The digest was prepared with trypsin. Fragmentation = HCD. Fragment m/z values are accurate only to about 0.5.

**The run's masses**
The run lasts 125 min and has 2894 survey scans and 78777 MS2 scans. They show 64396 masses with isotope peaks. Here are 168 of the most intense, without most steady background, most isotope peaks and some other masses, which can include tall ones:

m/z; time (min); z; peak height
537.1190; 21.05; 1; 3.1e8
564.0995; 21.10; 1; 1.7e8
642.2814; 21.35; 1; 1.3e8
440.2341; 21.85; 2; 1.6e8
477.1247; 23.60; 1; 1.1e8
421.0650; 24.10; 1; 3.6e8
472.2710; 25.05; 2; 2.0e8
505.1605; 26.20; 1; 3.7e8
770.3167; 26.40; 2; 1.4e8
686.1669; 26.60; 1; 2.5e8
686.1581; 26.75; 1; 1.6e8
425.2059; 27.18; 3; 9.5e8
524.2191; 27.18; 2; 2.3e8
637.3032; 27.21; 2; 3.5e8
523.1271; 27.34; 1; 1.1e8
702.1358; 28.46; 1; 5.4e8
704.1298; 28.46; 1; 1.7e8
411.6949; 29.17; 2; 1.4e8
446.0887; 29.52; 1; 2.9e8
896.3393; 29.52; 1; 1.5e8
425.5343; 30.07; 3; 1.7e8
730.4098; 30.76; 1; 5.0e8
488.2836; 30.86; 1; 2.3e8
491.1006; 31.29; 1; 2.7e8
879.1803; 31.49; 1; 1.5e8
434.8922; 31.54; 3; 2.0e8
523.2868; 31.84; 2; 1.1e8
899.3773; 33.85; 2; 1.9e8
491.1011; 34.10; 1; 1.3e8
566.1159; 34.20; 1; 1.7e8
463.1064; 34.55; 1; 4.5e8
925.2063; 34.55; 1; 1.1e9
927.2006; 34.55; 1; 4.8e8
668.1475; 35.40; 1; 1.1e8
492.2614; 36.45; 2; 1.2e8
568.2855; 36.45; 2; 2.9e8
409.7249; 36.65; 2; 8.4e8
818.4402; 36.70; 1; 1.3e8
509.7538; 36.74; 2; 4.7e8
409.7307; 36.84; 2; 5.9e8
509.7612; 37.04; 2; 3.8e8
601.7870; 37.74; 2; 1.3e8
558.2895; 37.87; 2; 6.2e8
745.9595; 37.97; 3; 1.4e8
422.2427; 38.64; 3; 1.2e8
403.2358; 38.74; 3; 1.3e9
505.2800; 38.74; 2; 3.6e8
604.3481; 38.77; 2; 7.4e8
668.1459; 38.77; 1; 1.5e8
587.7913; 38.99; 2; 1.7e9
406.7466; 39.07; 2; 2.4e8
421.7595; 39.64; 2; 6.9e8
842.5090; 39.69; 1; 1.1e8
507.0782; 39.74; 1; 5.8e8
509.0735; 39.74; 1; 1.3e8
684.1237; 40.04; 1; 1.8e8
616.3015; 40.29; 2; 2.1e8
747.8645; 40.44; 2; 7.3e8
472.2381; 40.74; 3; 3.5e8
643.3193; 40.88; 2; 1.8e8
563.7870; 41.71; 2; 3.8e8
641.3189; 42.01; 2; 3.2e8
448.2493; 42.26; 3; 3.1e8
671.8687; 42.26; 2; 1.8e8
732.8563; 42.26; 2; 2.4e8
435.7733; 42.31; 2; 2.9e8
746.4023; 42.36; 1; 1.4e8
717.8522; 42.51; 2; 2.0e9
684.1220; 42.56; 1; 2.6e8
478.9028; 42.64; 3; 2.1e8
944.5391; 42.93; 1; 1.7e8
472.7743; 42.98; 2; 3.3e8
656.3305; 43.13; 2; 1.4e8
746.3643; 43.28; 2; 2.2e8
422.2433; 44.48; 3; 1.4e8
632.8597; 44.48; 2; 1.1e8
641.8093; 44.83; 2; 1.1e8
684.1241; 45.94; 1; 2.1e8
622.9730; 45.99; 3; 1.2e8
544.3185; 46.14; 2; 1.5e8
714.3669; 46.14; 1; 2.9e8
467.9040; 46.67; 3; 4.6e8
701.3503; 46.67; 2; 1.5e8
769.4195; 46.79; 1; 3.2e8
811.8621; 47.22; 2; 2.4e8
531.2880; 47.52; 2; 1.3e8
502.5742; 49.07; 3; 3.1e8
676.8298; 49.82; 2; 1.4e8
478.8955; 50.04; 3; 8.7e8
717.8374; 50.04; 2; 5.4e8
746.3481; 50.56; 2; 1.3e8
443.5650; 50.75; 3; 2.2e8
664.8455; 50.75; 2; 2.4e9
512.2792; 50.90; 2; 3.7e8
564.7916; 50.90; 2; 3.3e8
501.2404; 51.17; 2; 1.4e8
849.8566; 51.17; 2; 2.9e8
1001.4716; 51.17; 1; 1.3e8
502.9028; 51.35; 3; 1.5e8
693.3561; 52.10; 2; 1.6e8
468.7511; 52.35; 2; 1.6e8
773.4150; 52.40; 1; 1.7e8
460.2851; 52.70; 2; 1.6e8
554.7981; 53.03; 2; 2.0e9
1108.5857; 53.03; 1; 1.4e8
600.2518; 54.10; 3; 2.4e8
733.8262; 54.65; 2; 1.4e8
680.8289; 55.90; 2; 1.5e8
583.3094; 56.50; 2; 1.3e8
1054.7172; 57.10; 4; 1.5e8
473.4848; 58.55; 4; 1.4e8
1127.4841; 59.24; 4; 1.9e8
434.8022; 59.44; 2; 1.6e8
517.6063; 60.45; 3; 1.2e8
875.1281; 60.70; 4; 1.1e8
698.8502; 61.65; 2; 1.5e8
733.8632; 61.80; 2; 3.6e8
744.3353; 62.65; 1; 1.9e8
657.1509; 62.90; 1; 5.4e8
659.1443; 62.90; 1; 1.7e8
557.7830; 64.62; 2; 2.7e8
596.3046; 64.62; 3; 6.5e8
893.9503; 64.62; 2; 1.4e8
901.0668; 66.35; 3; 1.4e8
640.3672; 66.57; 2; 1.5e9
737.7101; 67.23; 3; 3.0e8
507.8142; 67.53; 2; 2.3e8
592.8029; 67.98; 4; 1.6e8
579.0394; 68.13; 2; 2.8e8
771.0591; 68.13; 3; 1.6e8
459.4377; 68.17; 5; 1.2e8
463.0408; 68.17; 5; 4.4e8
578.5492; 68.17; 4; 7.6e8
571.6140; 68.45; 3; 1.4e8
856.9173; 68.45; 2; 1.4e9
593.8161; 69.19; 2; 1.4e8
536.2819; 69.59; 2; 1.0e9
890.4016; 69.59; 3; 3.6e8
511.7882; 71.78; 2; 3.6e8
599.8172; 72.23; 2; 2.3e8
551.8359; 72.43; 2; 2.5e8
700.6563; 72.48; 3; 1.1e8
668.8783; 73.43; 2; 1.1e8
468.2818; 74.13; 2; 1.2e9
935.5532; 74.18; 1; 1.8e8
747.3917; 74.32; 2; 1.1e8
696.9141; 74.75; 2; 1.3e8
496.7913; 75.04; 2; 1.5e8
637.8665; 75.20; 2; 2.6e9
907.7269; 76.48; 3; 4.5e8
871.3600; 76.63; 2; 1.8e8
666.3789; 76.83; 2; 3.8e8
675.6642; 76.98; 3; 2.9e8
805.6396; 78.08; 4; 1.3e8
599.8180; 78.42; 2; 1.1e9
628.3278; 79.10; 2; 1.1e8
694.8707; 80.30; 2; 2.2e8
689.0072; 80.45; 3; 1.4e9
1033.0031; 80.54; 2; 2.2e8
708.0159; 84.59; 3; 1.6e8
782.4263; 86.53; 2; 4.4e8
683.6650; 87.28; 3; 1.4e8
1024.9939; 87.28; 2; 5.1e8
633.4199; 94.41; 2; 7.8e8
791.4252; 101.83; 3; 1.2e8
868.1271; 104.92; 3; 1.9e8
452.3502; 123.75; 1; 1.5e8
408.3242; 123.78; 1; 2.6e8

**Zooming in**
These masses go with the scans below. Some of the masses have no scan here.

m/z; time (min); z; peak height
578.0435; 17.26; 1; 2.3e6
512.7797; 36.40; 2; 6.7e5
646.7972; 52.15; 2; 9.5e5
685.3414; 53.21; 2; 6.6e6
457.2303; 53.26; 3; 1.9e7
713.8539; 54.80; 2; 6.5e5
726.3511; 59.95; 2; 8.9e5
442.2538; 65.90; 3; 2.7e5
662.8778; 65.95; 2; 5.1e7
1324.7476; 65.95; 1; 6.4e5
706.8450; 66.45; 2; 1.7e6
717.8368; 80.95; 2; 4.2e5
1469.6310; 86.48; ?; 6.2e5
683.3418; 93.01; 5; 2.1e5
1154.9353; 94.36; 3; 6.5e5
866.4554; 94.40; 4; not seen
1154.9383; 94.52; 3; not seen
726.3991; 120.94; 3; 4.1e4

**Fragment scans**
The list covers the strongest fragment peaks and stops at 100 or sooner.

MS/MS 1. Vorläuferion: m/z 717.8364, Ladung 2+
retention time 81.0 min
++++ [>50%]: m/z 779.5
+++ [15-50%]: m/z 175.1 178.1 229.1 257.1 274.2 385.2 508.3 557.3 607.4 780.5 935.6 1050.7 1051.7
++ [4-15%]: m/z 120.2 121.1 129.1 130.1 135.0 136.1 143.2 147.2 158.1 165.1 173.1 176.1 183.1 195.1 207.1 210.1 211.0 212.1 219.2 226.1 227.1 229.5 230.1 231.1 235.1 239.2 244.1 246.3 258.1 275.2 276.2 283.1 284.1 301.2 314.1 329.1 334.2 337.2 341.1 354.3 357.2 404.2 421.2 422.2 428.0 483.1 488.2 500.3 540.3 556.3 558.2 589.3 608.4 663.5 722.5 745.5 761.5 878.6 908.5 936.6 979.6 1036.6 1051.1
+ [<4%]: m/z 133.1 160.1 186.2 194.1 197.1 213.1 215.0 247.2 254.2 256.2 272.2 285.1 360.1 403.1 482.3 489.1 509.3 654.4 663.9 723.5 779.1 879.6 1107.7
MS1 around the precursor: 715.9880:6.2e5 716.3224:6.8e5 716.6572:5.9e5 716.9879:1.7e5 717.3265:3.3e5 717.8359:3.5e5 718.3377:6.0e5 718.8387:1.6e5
Rank 1: C[Pyro-carbamidomethyl]LQDGVGDVSFVR
Chance of being right: 75%
Runners-up: none close
Annotated peaks:
175.1: y1
274.2: y2
421.2: y3
508.3: y4
607.4: y5
722.5: y6
779.5: y7
878.6: y8
935.6: y9
1050.7: y10
257.1: b2
385.2: b3
500.3: b4
557.3: b5
256.2: y2-H2O
404.2: y3-NH3
761.5: y7-H2O
239.2: b2-H2O
482.3: b4-H2O
483.1: b4-NH3
540.3: b5-NH3
229.1: a2
357.2: a3
120.2: immonium F
509.3: y4 M+1
558.2: b5 M+1
608.4: y5 M+1
723.5: y6 M+1
780.5: y7 M+1
879.6: y8 M+1
936.6: y9 M+1

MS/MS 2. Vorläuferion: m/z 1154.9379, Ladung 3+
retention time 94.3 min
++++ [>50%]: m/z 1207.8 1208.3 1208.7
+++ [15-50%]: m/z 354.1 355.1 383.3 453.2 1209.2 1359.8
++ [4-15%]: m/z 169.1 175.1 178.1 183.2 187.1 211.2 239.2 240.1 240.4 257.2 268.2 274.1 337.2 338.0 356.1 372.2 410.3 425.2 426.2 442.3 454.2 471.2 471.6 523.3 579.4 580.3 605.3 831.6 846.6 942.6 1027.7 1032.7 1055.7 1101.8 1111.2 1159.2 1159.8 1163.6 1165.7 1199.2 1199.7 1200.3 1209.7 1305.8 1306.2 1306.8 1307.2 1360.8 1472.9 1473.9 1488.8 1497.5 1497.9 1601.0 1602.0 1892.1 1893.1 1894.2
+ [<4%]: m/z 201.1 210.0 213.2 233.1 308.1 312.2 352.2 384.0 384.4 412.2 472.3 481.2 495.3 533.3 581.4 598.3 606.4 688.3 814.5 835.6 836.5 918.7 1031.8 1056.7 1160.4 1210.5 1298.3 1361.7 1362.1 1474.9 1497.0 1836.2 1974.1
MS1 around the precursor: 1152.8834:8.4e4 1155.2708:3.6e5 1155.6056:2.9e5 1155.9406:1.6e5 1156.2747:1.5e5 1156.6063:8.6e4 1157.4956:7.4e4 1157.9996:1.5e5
Rank 1: QQDVPLGDPVPPSQLGPHQLPVMWQLYPGLR
Chance of being right: 99%
Runners-up: none close
Annotated peaks:
175.1: y1
442.3: y4
605.3: y5
846.6: y7
1032.7: y8
1163.6: y9
1359.8: y11
1472.9: y12
1601.0: y13
1892.1: y16
1159.2: y20 2+
1207.8: y21 2+
1305.8: y23 2+
1497.0: y27 2+
257.2: b2
372.2: b3
471.2: b4
425.2: y4-NH3
239.2: b2-H2O
240.1: b2-NH3
354.1: b3-H2O
355.1: b3-NH3
453.2: b4-H2O
356.1: b3-NH3 M+1
606.4: y5 M+1
1360.8: y11 M+1
1473.9: y12 M+1
1602.0: y13 M+1
1893.1: y16 M+1

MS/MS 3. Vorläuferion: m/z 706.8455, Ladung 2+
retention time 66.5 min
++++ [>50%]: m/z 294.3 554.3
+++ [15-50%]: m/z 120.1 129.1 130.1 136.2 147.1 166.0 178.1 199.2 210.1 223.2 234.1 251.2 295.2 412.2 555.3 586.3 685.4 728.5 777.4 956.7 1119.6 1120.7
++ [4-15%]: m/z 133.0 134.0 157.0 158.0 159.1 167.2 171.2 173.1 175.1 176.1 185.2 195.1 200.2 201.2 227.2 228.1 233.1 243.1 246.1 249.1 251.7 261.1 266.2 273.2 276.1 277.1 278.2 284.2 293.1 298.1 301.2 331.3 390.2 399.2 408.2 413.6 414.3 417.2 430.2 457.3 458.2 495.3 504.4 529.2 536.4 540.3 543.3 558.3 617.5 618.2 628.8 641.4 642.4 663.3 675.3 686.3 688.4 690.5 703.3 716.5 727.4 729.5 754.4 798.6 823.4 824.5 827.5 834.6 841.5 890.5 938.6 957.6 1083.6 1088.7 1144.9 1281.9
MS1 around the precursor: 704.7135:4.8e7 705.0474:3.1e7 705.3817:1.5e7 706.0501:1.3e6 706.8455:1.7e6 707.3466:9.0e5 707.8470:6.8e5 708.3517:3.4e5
Rank 1: [Carbamyl]-LHYEVSSPYFK
Chance of being right: 60%
Runners-up: none close
Annotated peaks:
147.1: y1
554.3: y4
641.4: y5
728.5: y6
827.5: y7
414.3: y7 2+
956.7: y8
1119.6: y9
157.0: b1
586.3: b4
685.4: b5
536.4: y4-H2O
754.4: b6-H2O
841.5: b7-H2O
266.2: a2
558.3: a4
129.1: a1 or y1-H2O
294.3: y2 or b2
457.3: b3 or y3
938.6: b8-H2O or y8-H2O
120.1: immonium F
136.2: immonium Y
555.3: y4 M+1
686.3: b5 M+1
729.5: y6 M+1
957.6: y8 M+1
1120.7: y9 M+1

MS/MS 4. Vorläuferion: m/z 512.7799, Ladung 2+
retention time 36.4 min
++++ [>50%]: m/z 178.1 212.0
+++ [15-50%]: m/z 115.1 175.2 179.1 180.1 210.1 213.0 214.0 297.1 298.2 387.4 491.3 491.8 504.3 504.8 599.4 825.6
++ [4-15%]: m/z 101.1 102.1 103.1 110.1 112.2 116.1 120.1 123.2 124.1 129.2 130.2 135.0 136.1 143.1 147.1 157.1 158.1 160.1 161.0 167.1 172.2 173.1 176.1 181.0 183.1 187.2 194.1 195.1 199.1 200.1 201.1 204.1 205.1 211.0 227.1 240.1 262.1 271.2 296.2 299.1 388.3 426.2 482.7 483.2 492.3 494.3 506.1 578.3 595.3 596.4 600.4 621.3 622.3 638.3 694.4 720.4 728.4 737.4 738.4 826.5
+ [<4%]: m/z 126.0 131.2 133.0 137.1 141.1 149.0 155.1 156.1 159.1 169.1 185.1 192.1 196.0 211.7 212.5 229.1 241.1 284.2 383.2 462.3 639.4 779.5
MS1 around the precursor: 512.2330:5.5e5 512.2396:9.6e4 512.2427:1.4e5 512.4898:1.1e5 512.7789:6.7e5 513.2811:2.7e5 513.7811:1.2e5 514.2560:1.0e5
Rank 1: [Carbamyl]-RPEPDVLR
Chance of being right: 75%
Runners-up: none close
Annotated peaks:
175.2: y1
387.4: y3
599.4: y5
728.4: y6
825.6: y7
200.1: b1
297.1: b2
426.2: b3
638.3: b5
737.4: b6
157.1: y1-H2O
271.2: y2-NH3
621.3: b5-NH3
720.4: b6-NH3
172.2: a1
388.3: y3 M+1
600.4: y5 M+1
639.4: b5 M+1
826.5: y7 M+1

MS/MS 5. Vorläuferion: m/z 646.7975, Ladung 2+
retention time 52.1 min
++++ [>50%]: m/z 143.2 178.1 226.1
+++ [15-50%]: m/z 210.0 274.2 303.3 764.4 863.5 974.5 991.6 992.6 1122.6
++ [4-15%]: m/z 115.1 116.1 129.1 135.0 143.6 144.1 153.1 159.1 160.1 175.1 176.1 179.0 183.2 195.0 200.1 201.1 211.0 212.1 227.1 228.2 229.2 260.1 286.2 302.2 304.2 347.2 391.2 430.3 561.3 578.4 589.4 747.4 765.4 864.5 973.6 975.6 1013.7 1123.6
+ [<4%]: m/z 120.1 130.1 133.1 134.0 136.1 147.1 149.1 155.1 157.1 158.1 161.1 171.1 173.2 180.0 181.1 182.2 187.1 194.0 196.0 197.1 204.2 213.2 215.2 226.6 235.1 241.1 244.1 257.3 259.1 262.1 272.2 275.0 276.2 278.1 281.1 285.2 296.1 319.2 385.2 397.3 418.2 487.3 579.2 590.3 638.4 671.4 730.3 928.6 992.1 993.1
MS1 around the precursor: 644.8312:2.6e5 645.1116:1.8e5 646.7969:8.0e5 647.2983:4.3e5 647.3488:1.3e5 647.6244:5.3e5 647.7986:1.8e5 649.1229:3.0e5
Rank 1: [Carbamidomethyl]-LMQVWC[Carbamidomethyl]DQR
Chance of being right: 65%
Runners-up: LM[Carbamidomethyl]QVWC[Carbamidomethyl]DQR (10%)
The site of the modification is ambiguous.
Annotated peaks for the first candidate:
175.1: y1
303.3: y2
418.2: y3
578.4: y4
764.4: y5
863.5: y6
991.6: y7
1122.6: y8
302.2: b2
430.3: b3
561.3: y4-NH3
747.4: y5-NH3
974.5: y7-NH3
143.2: a1
274.2: a2
579.2: y4 M+1
765.4: y5 M+1
864.5: y6 M+1
975.6: y7-NH3 M+1
1123.6: y8 M+1

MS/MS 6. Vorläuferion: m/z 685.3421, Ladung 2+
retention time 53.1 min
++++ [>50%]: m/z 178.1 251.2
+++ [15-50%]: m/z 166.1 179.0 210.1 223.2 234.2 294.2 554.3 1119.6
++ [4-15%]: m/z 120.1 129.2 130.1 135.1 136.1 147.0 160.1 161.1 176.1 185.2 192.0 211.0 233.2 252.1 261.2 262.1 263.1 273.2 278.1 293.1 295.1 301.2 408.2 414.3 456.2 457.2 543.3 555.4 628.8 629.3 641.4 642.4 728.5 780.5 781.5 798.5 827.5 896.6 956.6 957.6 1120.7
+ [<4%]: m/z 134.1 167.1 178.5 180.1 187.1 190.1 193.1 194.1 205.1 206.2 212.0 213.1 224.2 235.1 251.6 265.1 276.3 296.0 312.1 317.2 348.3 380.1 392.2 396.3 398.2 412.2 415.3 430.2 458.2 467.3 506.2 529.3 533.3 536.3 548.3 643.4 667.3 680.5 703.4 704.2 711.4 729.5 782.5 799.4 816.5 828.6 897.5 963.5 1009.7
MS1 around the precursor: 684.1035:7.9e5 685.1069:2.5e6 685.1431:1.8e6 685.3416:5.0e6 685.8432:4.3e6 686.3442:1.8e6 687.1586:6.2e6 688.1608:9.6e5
Rank 1: LHYEVSSPYFK
Chance of being right: 99%
Runners-up: none close
Annotated peaks:
147.0: y1
294.2: y2
457.2: y3
554.3: y4
641.4: y5
827.5: y7
956.6: y8
1119.6: y9
251.2: b2
414.3: b3
543.3: b4
642.4: b5
816.5: b7
129.2: y1-H2O
276.3: y2-H2O
536.3: y4-H2O
233.2: b2-H2O
234.2: b2-NH3
396.3: b3-H2O
798.5: b7-H2O
223.2: a2
120.1: immonium F
136.1: immonium Y
415.3: b3 M+1
458.2: y3 M+1
555.4: y4 M+1
643.4: b5 M+1
799.4: b7-H2O M+1
828.6: y7 M+1
957.6: y8 M+1
1120.7: y9 M+1

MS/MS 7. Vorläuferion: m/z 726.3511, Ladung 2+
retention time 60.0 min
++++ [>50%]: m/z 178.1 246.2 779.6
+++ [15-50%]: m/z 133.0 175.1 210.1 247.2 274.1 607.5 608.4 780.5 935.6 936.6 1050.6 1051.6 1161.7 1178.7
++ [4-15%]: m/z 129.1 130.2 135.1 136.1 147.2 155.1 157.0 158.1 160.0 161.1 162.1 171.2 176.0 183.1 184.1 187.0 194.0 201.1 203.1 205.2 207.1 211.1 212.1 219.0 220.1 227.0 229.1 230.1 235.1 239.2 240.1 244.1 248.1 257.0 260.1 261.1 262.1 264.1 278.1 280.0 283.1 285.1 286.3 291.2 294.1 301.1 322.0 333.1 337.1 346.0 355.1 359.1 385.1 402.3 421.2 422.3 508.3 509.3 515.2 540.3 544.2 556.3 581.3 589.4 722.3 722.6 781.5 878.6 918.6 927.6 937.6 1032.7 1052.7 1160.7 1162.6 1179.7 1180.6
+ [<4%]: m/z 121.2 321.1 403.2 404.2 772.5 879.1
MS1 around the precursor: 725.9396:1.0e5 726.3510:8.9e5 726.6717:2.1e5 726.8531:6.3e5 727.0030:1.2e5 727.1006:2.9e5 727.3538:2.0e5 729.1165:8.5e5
Rank 1: C[Carbamidomethyl]LQDGVGDVSFVR
Chance of being right: 99%
Runners-up: none close
Annotated peaks:
175.1: y1
508.3: y4
607.5: y5
722.6: y6
779.6: y7
878.6: y8
935.6: y9
1050.6: y10
1178.7: y11
402.3: b3
918.6: y9-NH3
1160.7: y11-H2O
556.3: b5-H2O
133.0: a1
246.2: a2
274.1: b2 or y2
1161.7: y11-NH3 or b11-NH3
509.3: y4 M+1
608.4: y5 M+1
780.5: y7 M+1
936.6: y9 M+1
1051.6: y10 M+1
1179.7: y11 M+1

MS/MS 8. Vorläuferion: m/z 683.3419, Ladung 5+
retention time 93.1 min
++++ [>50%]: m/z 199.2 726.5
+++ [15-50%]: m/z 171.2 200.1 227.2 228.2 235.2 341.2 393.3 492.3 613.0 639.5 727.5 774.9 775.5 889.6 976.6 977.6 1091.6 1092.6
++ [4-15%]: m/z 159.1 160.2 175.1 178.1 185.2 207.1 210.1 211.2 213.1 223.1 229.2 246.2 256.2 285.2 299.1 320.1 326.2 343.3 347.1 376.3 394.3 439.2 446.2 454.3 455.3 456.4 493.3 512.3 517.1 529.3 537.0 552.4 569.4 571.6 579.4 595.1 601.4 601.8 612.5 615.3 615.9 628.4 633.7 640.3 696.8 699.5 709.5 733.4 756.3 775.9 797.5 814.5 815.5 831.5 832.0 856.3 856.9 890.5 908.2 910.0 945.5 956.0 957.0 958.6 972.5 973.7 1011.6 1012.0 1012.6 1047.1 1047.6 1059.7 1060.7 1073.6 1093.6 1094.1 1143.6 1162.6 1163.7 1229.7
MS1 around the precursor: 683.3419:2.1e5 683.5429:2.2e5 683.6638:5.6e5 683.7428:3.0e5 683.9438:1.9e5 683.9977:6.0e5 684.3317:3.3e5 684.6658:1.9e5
Rank 1: LLVVYPWTQRFFEHFGDLSSADAVM[Carbamidomethyl]NNAK
Chance of being right: 30%
Runners-up: none close
Annotated peaks:
446.2: y4
733.4: y6
639.5: y12 2+
696.8: y13 2+
814.5: y21 3+
227.2: b2
326.2: b3
972.5: b8
199.2: a2
159.1: immonium W
973.7: b8 M+1

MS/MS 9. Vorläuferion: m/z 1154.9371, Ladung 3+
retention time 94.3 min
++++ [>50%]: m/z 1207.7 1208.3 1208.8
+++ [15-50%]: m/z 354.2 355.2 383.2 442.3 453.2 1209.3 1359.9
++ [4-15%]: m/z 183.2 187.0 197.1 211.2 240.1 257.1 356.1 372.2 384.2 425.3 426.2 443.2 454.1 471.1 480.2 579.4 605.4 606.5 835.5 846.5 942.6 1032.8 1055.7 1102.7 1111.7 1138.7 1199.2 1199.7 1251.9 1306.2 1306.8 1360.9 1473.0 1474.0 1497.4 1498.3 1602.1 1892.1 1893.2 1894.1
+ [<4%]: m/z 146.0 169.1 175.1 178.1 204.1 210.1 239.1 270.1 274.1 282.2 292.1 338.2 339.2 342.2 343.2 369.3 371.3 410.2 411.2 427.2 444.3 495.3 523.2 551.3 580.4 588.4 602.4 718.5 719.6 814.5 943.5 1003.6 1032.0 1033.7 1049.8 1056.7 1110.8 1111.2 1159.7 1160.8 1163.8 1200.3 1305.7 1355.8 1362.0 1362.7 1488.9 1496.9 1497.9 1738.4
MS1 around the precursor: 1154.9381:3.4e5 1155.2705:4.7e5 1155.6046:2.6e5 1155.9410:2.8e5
The same precursor as scan 2 and at about the same time. The peaks in common include scan 2's y7, y9, y11, y12, y16, y21 2+, y23 2+ and y27 2+.
Rank 1: QQDVPLGDPVPPSQLGPHQLPVMWQLYPGLR
Chance of being right: 99%
Runners-up: none close
Annotated peaks:
175.1: y1
442.3: y4
605.4: y5
718.5: y6
846.5: y7
1163.8: y9
1359.9: y11
1473.0: y12
1892.1: y16
1110.8: y19 2+
1207.7: y21 2+
1305.7: y23 2+
1496.9: y27 2+
257.1: b2
372.2: b3
471.1: b4
425.3: y4-NH3
239.1: b2-H2O
240.1: b2-NH3
354.2: b3-H2O
355.2: b3-NH3
453.2: b4-H2O
551.3: b5-NH3
835.5: b8-H2O
356.1: b3-NH3 M+1
443.2: y4 M+1
606.5: y5 M+1
1360.9: y11 M+1
1474.0: y12 M+1
1893.2: y16 M+1

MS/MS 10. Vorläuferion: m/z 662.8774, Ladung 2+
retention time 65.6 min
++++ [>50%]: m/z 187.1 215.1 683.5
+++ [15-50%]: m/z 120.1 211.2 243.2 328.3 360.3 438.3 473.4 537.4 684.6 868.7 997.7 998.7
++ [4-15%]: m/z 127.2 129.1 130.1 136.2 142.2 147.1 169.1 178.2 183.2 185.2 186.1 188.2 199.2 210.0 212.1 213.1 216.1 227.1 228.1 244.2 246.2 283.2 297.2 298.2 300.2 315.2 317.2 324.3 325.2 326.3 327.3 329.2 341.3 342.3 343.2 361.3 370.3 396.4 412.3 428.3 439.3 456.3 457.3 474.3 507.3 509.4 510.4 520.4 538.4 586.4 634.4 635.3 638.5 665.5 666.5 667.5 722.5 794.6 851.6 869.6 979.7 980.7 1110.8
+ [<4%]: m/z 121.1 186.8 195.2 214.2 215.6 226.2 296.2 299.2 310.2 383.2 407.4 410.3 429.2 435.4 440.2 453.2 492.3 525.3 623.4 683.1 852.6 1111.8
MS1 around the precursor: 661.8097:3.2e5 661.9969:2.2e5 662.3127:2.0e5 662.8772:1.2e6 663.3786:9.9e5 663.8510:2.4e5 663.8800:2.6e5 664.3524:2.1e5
Rank 1: DVLEGQPLLNVK
Chance of being right: 99%
Runners-up: none close
Annotated peaks:
147.1: y1
246.2: y2
360.3: y3
473.4: y4
586.4: y5
683.5: y6
868.7: y8
997.7: y9
1110.8: y10
215.1: b2
328.3: b3
457.3: b4
852.6: b8
129.1: y1-H2O
228.1: y2-H2O
343.2: y3-NH3
456.3: y4-NH3
665.5: y6-H2O
666.5: y6-NH3
794.6: y7-NH3
851.6: y8-NH3
979.7: y9-H2O
310.2: b3-H2O
187.1: a2
300.2: a3
361.3: y3 M+1
474.3: y4 M+1
667.5: y6-NH3 M+1
684.6: y6 M+1
869.6: y8 M+1
998.7: y9 M+1
1111.8: y10 M+1

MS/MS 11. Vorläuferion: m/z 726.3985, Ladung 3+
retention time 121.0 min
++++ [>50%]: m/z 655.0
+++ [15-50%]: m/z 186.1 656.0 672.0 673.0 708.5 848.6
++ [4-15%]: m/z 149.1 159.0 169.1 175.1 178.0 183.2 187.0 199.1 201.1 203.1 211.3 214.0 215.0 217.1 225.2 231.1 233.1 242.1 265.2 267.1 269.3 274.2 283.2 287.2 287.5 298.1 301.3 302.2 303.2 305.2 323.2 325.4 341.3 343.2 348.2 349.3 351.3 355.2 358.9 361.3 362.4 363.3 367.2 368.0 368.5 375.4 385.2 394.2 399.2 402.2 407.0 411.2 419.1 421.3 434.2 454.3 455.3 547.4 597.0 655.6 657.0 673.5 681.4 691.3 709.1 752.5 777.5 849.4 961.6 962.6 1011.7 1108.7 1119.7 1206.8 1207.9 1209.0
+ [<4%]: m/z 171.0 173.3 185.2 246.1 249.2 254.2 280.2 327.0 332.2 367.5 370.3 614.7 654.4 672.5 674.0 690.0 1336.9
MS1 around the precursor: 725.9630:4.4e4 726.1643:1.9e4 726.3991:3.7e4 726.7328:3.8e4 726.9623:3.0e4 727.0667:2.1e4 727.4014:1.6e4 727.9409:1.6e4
Rank 1: NVFISPLSISSALAMVLMGAR
Chance of being right: 70%
Runners-up: NVFISPLSLSSALAMVLMGAR (20%)
Leucine and isoleucine cannot be told apart here.
Annotated peaks for the first candidate:
175.1: y1
246.1: y2
303.2: y3
434.2: y4
547.4: y5
777.5: y7
848.6: y8
961.6: y9
1119.7: y11
1206.8: y12
214.0: b2
361.3: b3
186.1: a2
1207.9: y12 M+1

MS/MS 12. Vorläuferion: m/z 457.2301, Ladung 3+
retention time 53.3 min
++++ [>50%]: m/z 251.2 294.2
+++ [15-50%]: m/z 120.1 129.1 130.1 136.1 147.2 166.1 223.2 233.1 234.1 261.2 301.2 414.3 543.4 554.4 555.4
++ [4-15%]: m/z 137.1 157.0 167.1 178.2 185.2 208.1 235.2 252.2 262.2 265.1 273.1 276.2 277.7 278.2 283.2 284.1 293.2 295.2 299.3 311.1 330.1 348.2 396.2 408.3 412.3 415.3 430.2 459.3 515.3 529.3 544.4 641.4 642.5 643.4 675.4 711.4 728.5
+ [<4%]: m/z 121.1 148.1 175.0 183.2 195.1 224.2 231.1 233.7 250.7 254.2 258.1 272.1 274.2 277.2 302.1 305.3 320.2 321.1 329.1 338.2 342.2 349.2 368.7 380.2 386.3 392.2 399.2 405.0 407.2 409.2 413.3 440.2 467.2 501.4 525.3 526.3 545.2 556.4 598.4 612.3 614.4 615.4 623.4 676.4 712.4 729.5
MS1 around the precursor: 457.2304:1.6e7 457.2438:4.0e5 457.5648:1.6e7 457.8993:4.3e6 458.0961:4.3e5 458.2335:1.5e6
The same neutral mass as scan 6, in a different charge state and at about the same time. Recurring here: that scan's b2, b4, b5, y1, y2, y4 and y5.
Rank 1: LHYEVSSPYFK
Chance of being right: 99%
Runners-up: none close
Annotated peaks:
147.2: y1
294.2: y2
554.4: y4
277.7: y4 2+
641.4: y5
251.2: b2
543.4: b4
642.5: b5
129.1: y1-H2O
276.2: y2-H2O
233.1: b2-H2O
223.2: a2
386.3: a3
414.3: b3 or y7 2+
120.1: immonium F
136.1: immonium Y
544.4: b4 M+1
555.4: y4 M+1
643.4: b5 M+1

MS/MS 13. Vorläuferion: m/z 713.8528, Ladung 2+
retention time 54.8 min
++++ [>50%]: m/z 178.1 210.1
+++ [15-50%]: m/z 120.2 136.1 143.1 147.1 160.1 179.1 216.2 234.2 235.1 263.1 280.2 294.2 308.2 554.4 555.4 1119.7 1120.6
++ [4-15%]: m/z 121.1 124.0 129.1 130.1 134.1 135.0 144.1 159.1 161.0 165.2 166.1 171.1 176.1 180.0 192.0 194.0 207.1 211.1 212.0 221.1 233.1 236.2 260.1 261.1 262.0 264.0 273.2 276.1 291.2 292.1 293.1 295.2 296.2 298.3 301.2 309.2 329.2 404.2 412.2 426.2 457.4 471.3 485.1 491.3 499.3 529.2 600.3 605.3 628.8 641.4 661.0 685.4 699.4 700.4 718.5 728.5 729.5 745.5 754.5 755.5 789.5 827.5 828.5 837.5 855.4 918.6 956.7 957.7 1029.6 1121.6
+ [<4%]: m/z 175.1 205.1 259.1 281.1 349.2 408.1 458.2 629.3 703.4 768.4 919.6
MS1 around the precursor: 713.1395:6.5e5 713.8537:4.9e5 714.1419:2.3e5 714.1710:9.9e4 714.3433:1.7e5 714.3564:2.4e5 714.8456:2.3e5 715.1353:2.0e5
Against scan 6, the neutral mass is about 57.02 Da heavier. The peaks in common include that scan's y1, y2, y3, y4, y5, y7 and y9. Shifted by that mass: scan 6's b2 to 308.2, b3 to 471.3, b4 to 600.3, b5 to 699.4.
Rank 1: [Carbamidomethyl]-LHYEVSSPYFK
Chance of being right: 75%
Runners-up: LH[Carbamidomethyl]YEVSSPYFK (10%)
The site of the modification is ambiguous.
Annotated peaks for the first candidate:
147.1: y1
294.2: y2
457.4: y3
554.4: y4
641.4: y5
728.5: y6
827.5: y7
1119.7: y9
171.1: b1
308.2: b2
471.3: b3
600.3: b4
699.4: b5
129.1: y1-H2O
276.1: y2-H2O
291.2: b2-NH3
768.4: b6-H2O
855.4: b7-H2O
143.1: a1
280.2: a2
120.2: immonium F
136.1: immonium Y
555.4: y4 M+1
729.5: y6 M+1
1120.6: y9 M+1

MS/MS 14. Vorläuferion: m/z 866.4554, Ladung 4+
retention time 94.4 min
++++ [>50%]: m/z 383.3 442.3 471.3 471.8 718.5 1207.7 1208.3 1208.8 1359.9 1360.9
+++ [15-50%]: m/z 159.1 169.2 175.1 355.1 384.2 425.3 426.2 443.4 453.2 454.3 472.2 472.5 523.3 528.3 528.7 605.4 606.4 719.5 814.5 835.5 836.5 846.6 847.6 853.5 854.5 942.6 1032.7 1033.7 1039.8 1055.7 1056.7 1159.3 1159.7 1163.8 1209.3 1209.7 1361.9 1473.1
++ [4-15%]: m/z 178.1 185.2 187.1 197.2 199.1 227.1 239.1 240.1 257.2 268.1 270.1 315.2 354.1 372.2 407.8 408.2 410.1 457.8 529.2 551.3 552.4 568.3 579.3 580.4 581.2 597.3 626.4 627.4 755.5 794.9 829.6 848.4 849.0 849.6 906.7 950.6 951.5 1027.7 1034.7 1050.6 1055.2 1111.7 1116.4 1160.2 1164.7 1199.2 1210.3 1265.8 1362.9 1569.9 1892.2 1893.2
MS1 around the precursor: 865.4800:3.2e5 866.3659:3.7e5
The same neutral mass as scan 2, in a different charge state and at about the same time. Shared peaks include that scan's y5, y7, y8, y9, y11, y16, y20 2+ and y21 2+.
Rank 1: QQDVPLGDPVPPSQLGPHQLPVMWQLYPGLR
Chance of being right: 99%
Runners-up: none close
Annotated peaks:
175.1: y1
442.3: y4
605.4: y5
718.5: y6
846.6: y7
1032.7: y8
1163.8: y9
1359.9: y11
1892.2: y16
1159.3: y20 2+
1207.7: y21 2+
257.2: b2
372.2: b3
471.3: b4
568.3: b5
853.5: b8
950.6: b9
425.3: y4-NH3
239.1: b2-H2O
453.2: b4-H2O
551.3: b5-NH3
835.5: b8-H2O
159.1: immonium W
443.4: y4 M+1
606.4: y5 M+1
719.5: y6 M+1
847.6: y7 M+1
854.5: b8 M+1
1033.7: y8 M+1
1164.7: y9 M+1
1893.2: y16 M+1

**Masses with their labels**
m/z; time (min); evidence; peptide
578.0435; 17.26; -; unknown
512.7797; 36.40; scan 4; [Carbamyl]-RPEPDVLR (uncertain)
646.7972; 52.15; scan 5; [Carbamidomethyl]-LMQVWC[Carbamidomethyl]DQR (uncertain)
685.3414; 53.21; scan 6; LHYEVSSPYFK
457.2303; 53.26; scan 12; LHYEVSSPYFK
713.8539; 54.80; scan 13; [Carbamidomethyl]-LHYEVSSPYFK (site uncertain)
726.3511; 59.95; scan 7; C[Carbamidomethyl]LQDGVGDVSFVR
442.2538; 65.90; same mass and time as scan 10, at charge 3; DVLEGQPLLNVK
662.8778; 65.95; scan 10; DVLEGQPLLNVK
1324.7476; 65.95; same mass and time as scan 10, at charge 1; DVLEGQPLLNVK
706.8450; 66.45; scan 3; [Carbamyl]-LHYEVSSPYFK (uncertain)
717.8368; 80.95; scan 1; C[Pyro-carbamidomethyl]LQDGVGDVSFVR (uncertain)
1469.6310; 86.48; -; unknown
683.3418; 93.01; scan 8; LLVVYPWTQRFFEHFGDLSSADAVM[Carbamidomethyl]NNAK (only a guess)
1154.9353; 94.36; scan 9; QQDVPLGDPVPPSQLGPHQLPVMWQLYPGLR
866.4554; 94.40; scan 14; QQDVPLGDPVPPSQLGPHQLPVMWQLYPGLR
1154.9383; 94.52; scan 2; QQDVPLGDPVPPSQLGPHQLPVMWQLYPGLR
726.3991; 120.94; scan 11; NVFISPLSISSALAMVLMGAR (I or L uncertain)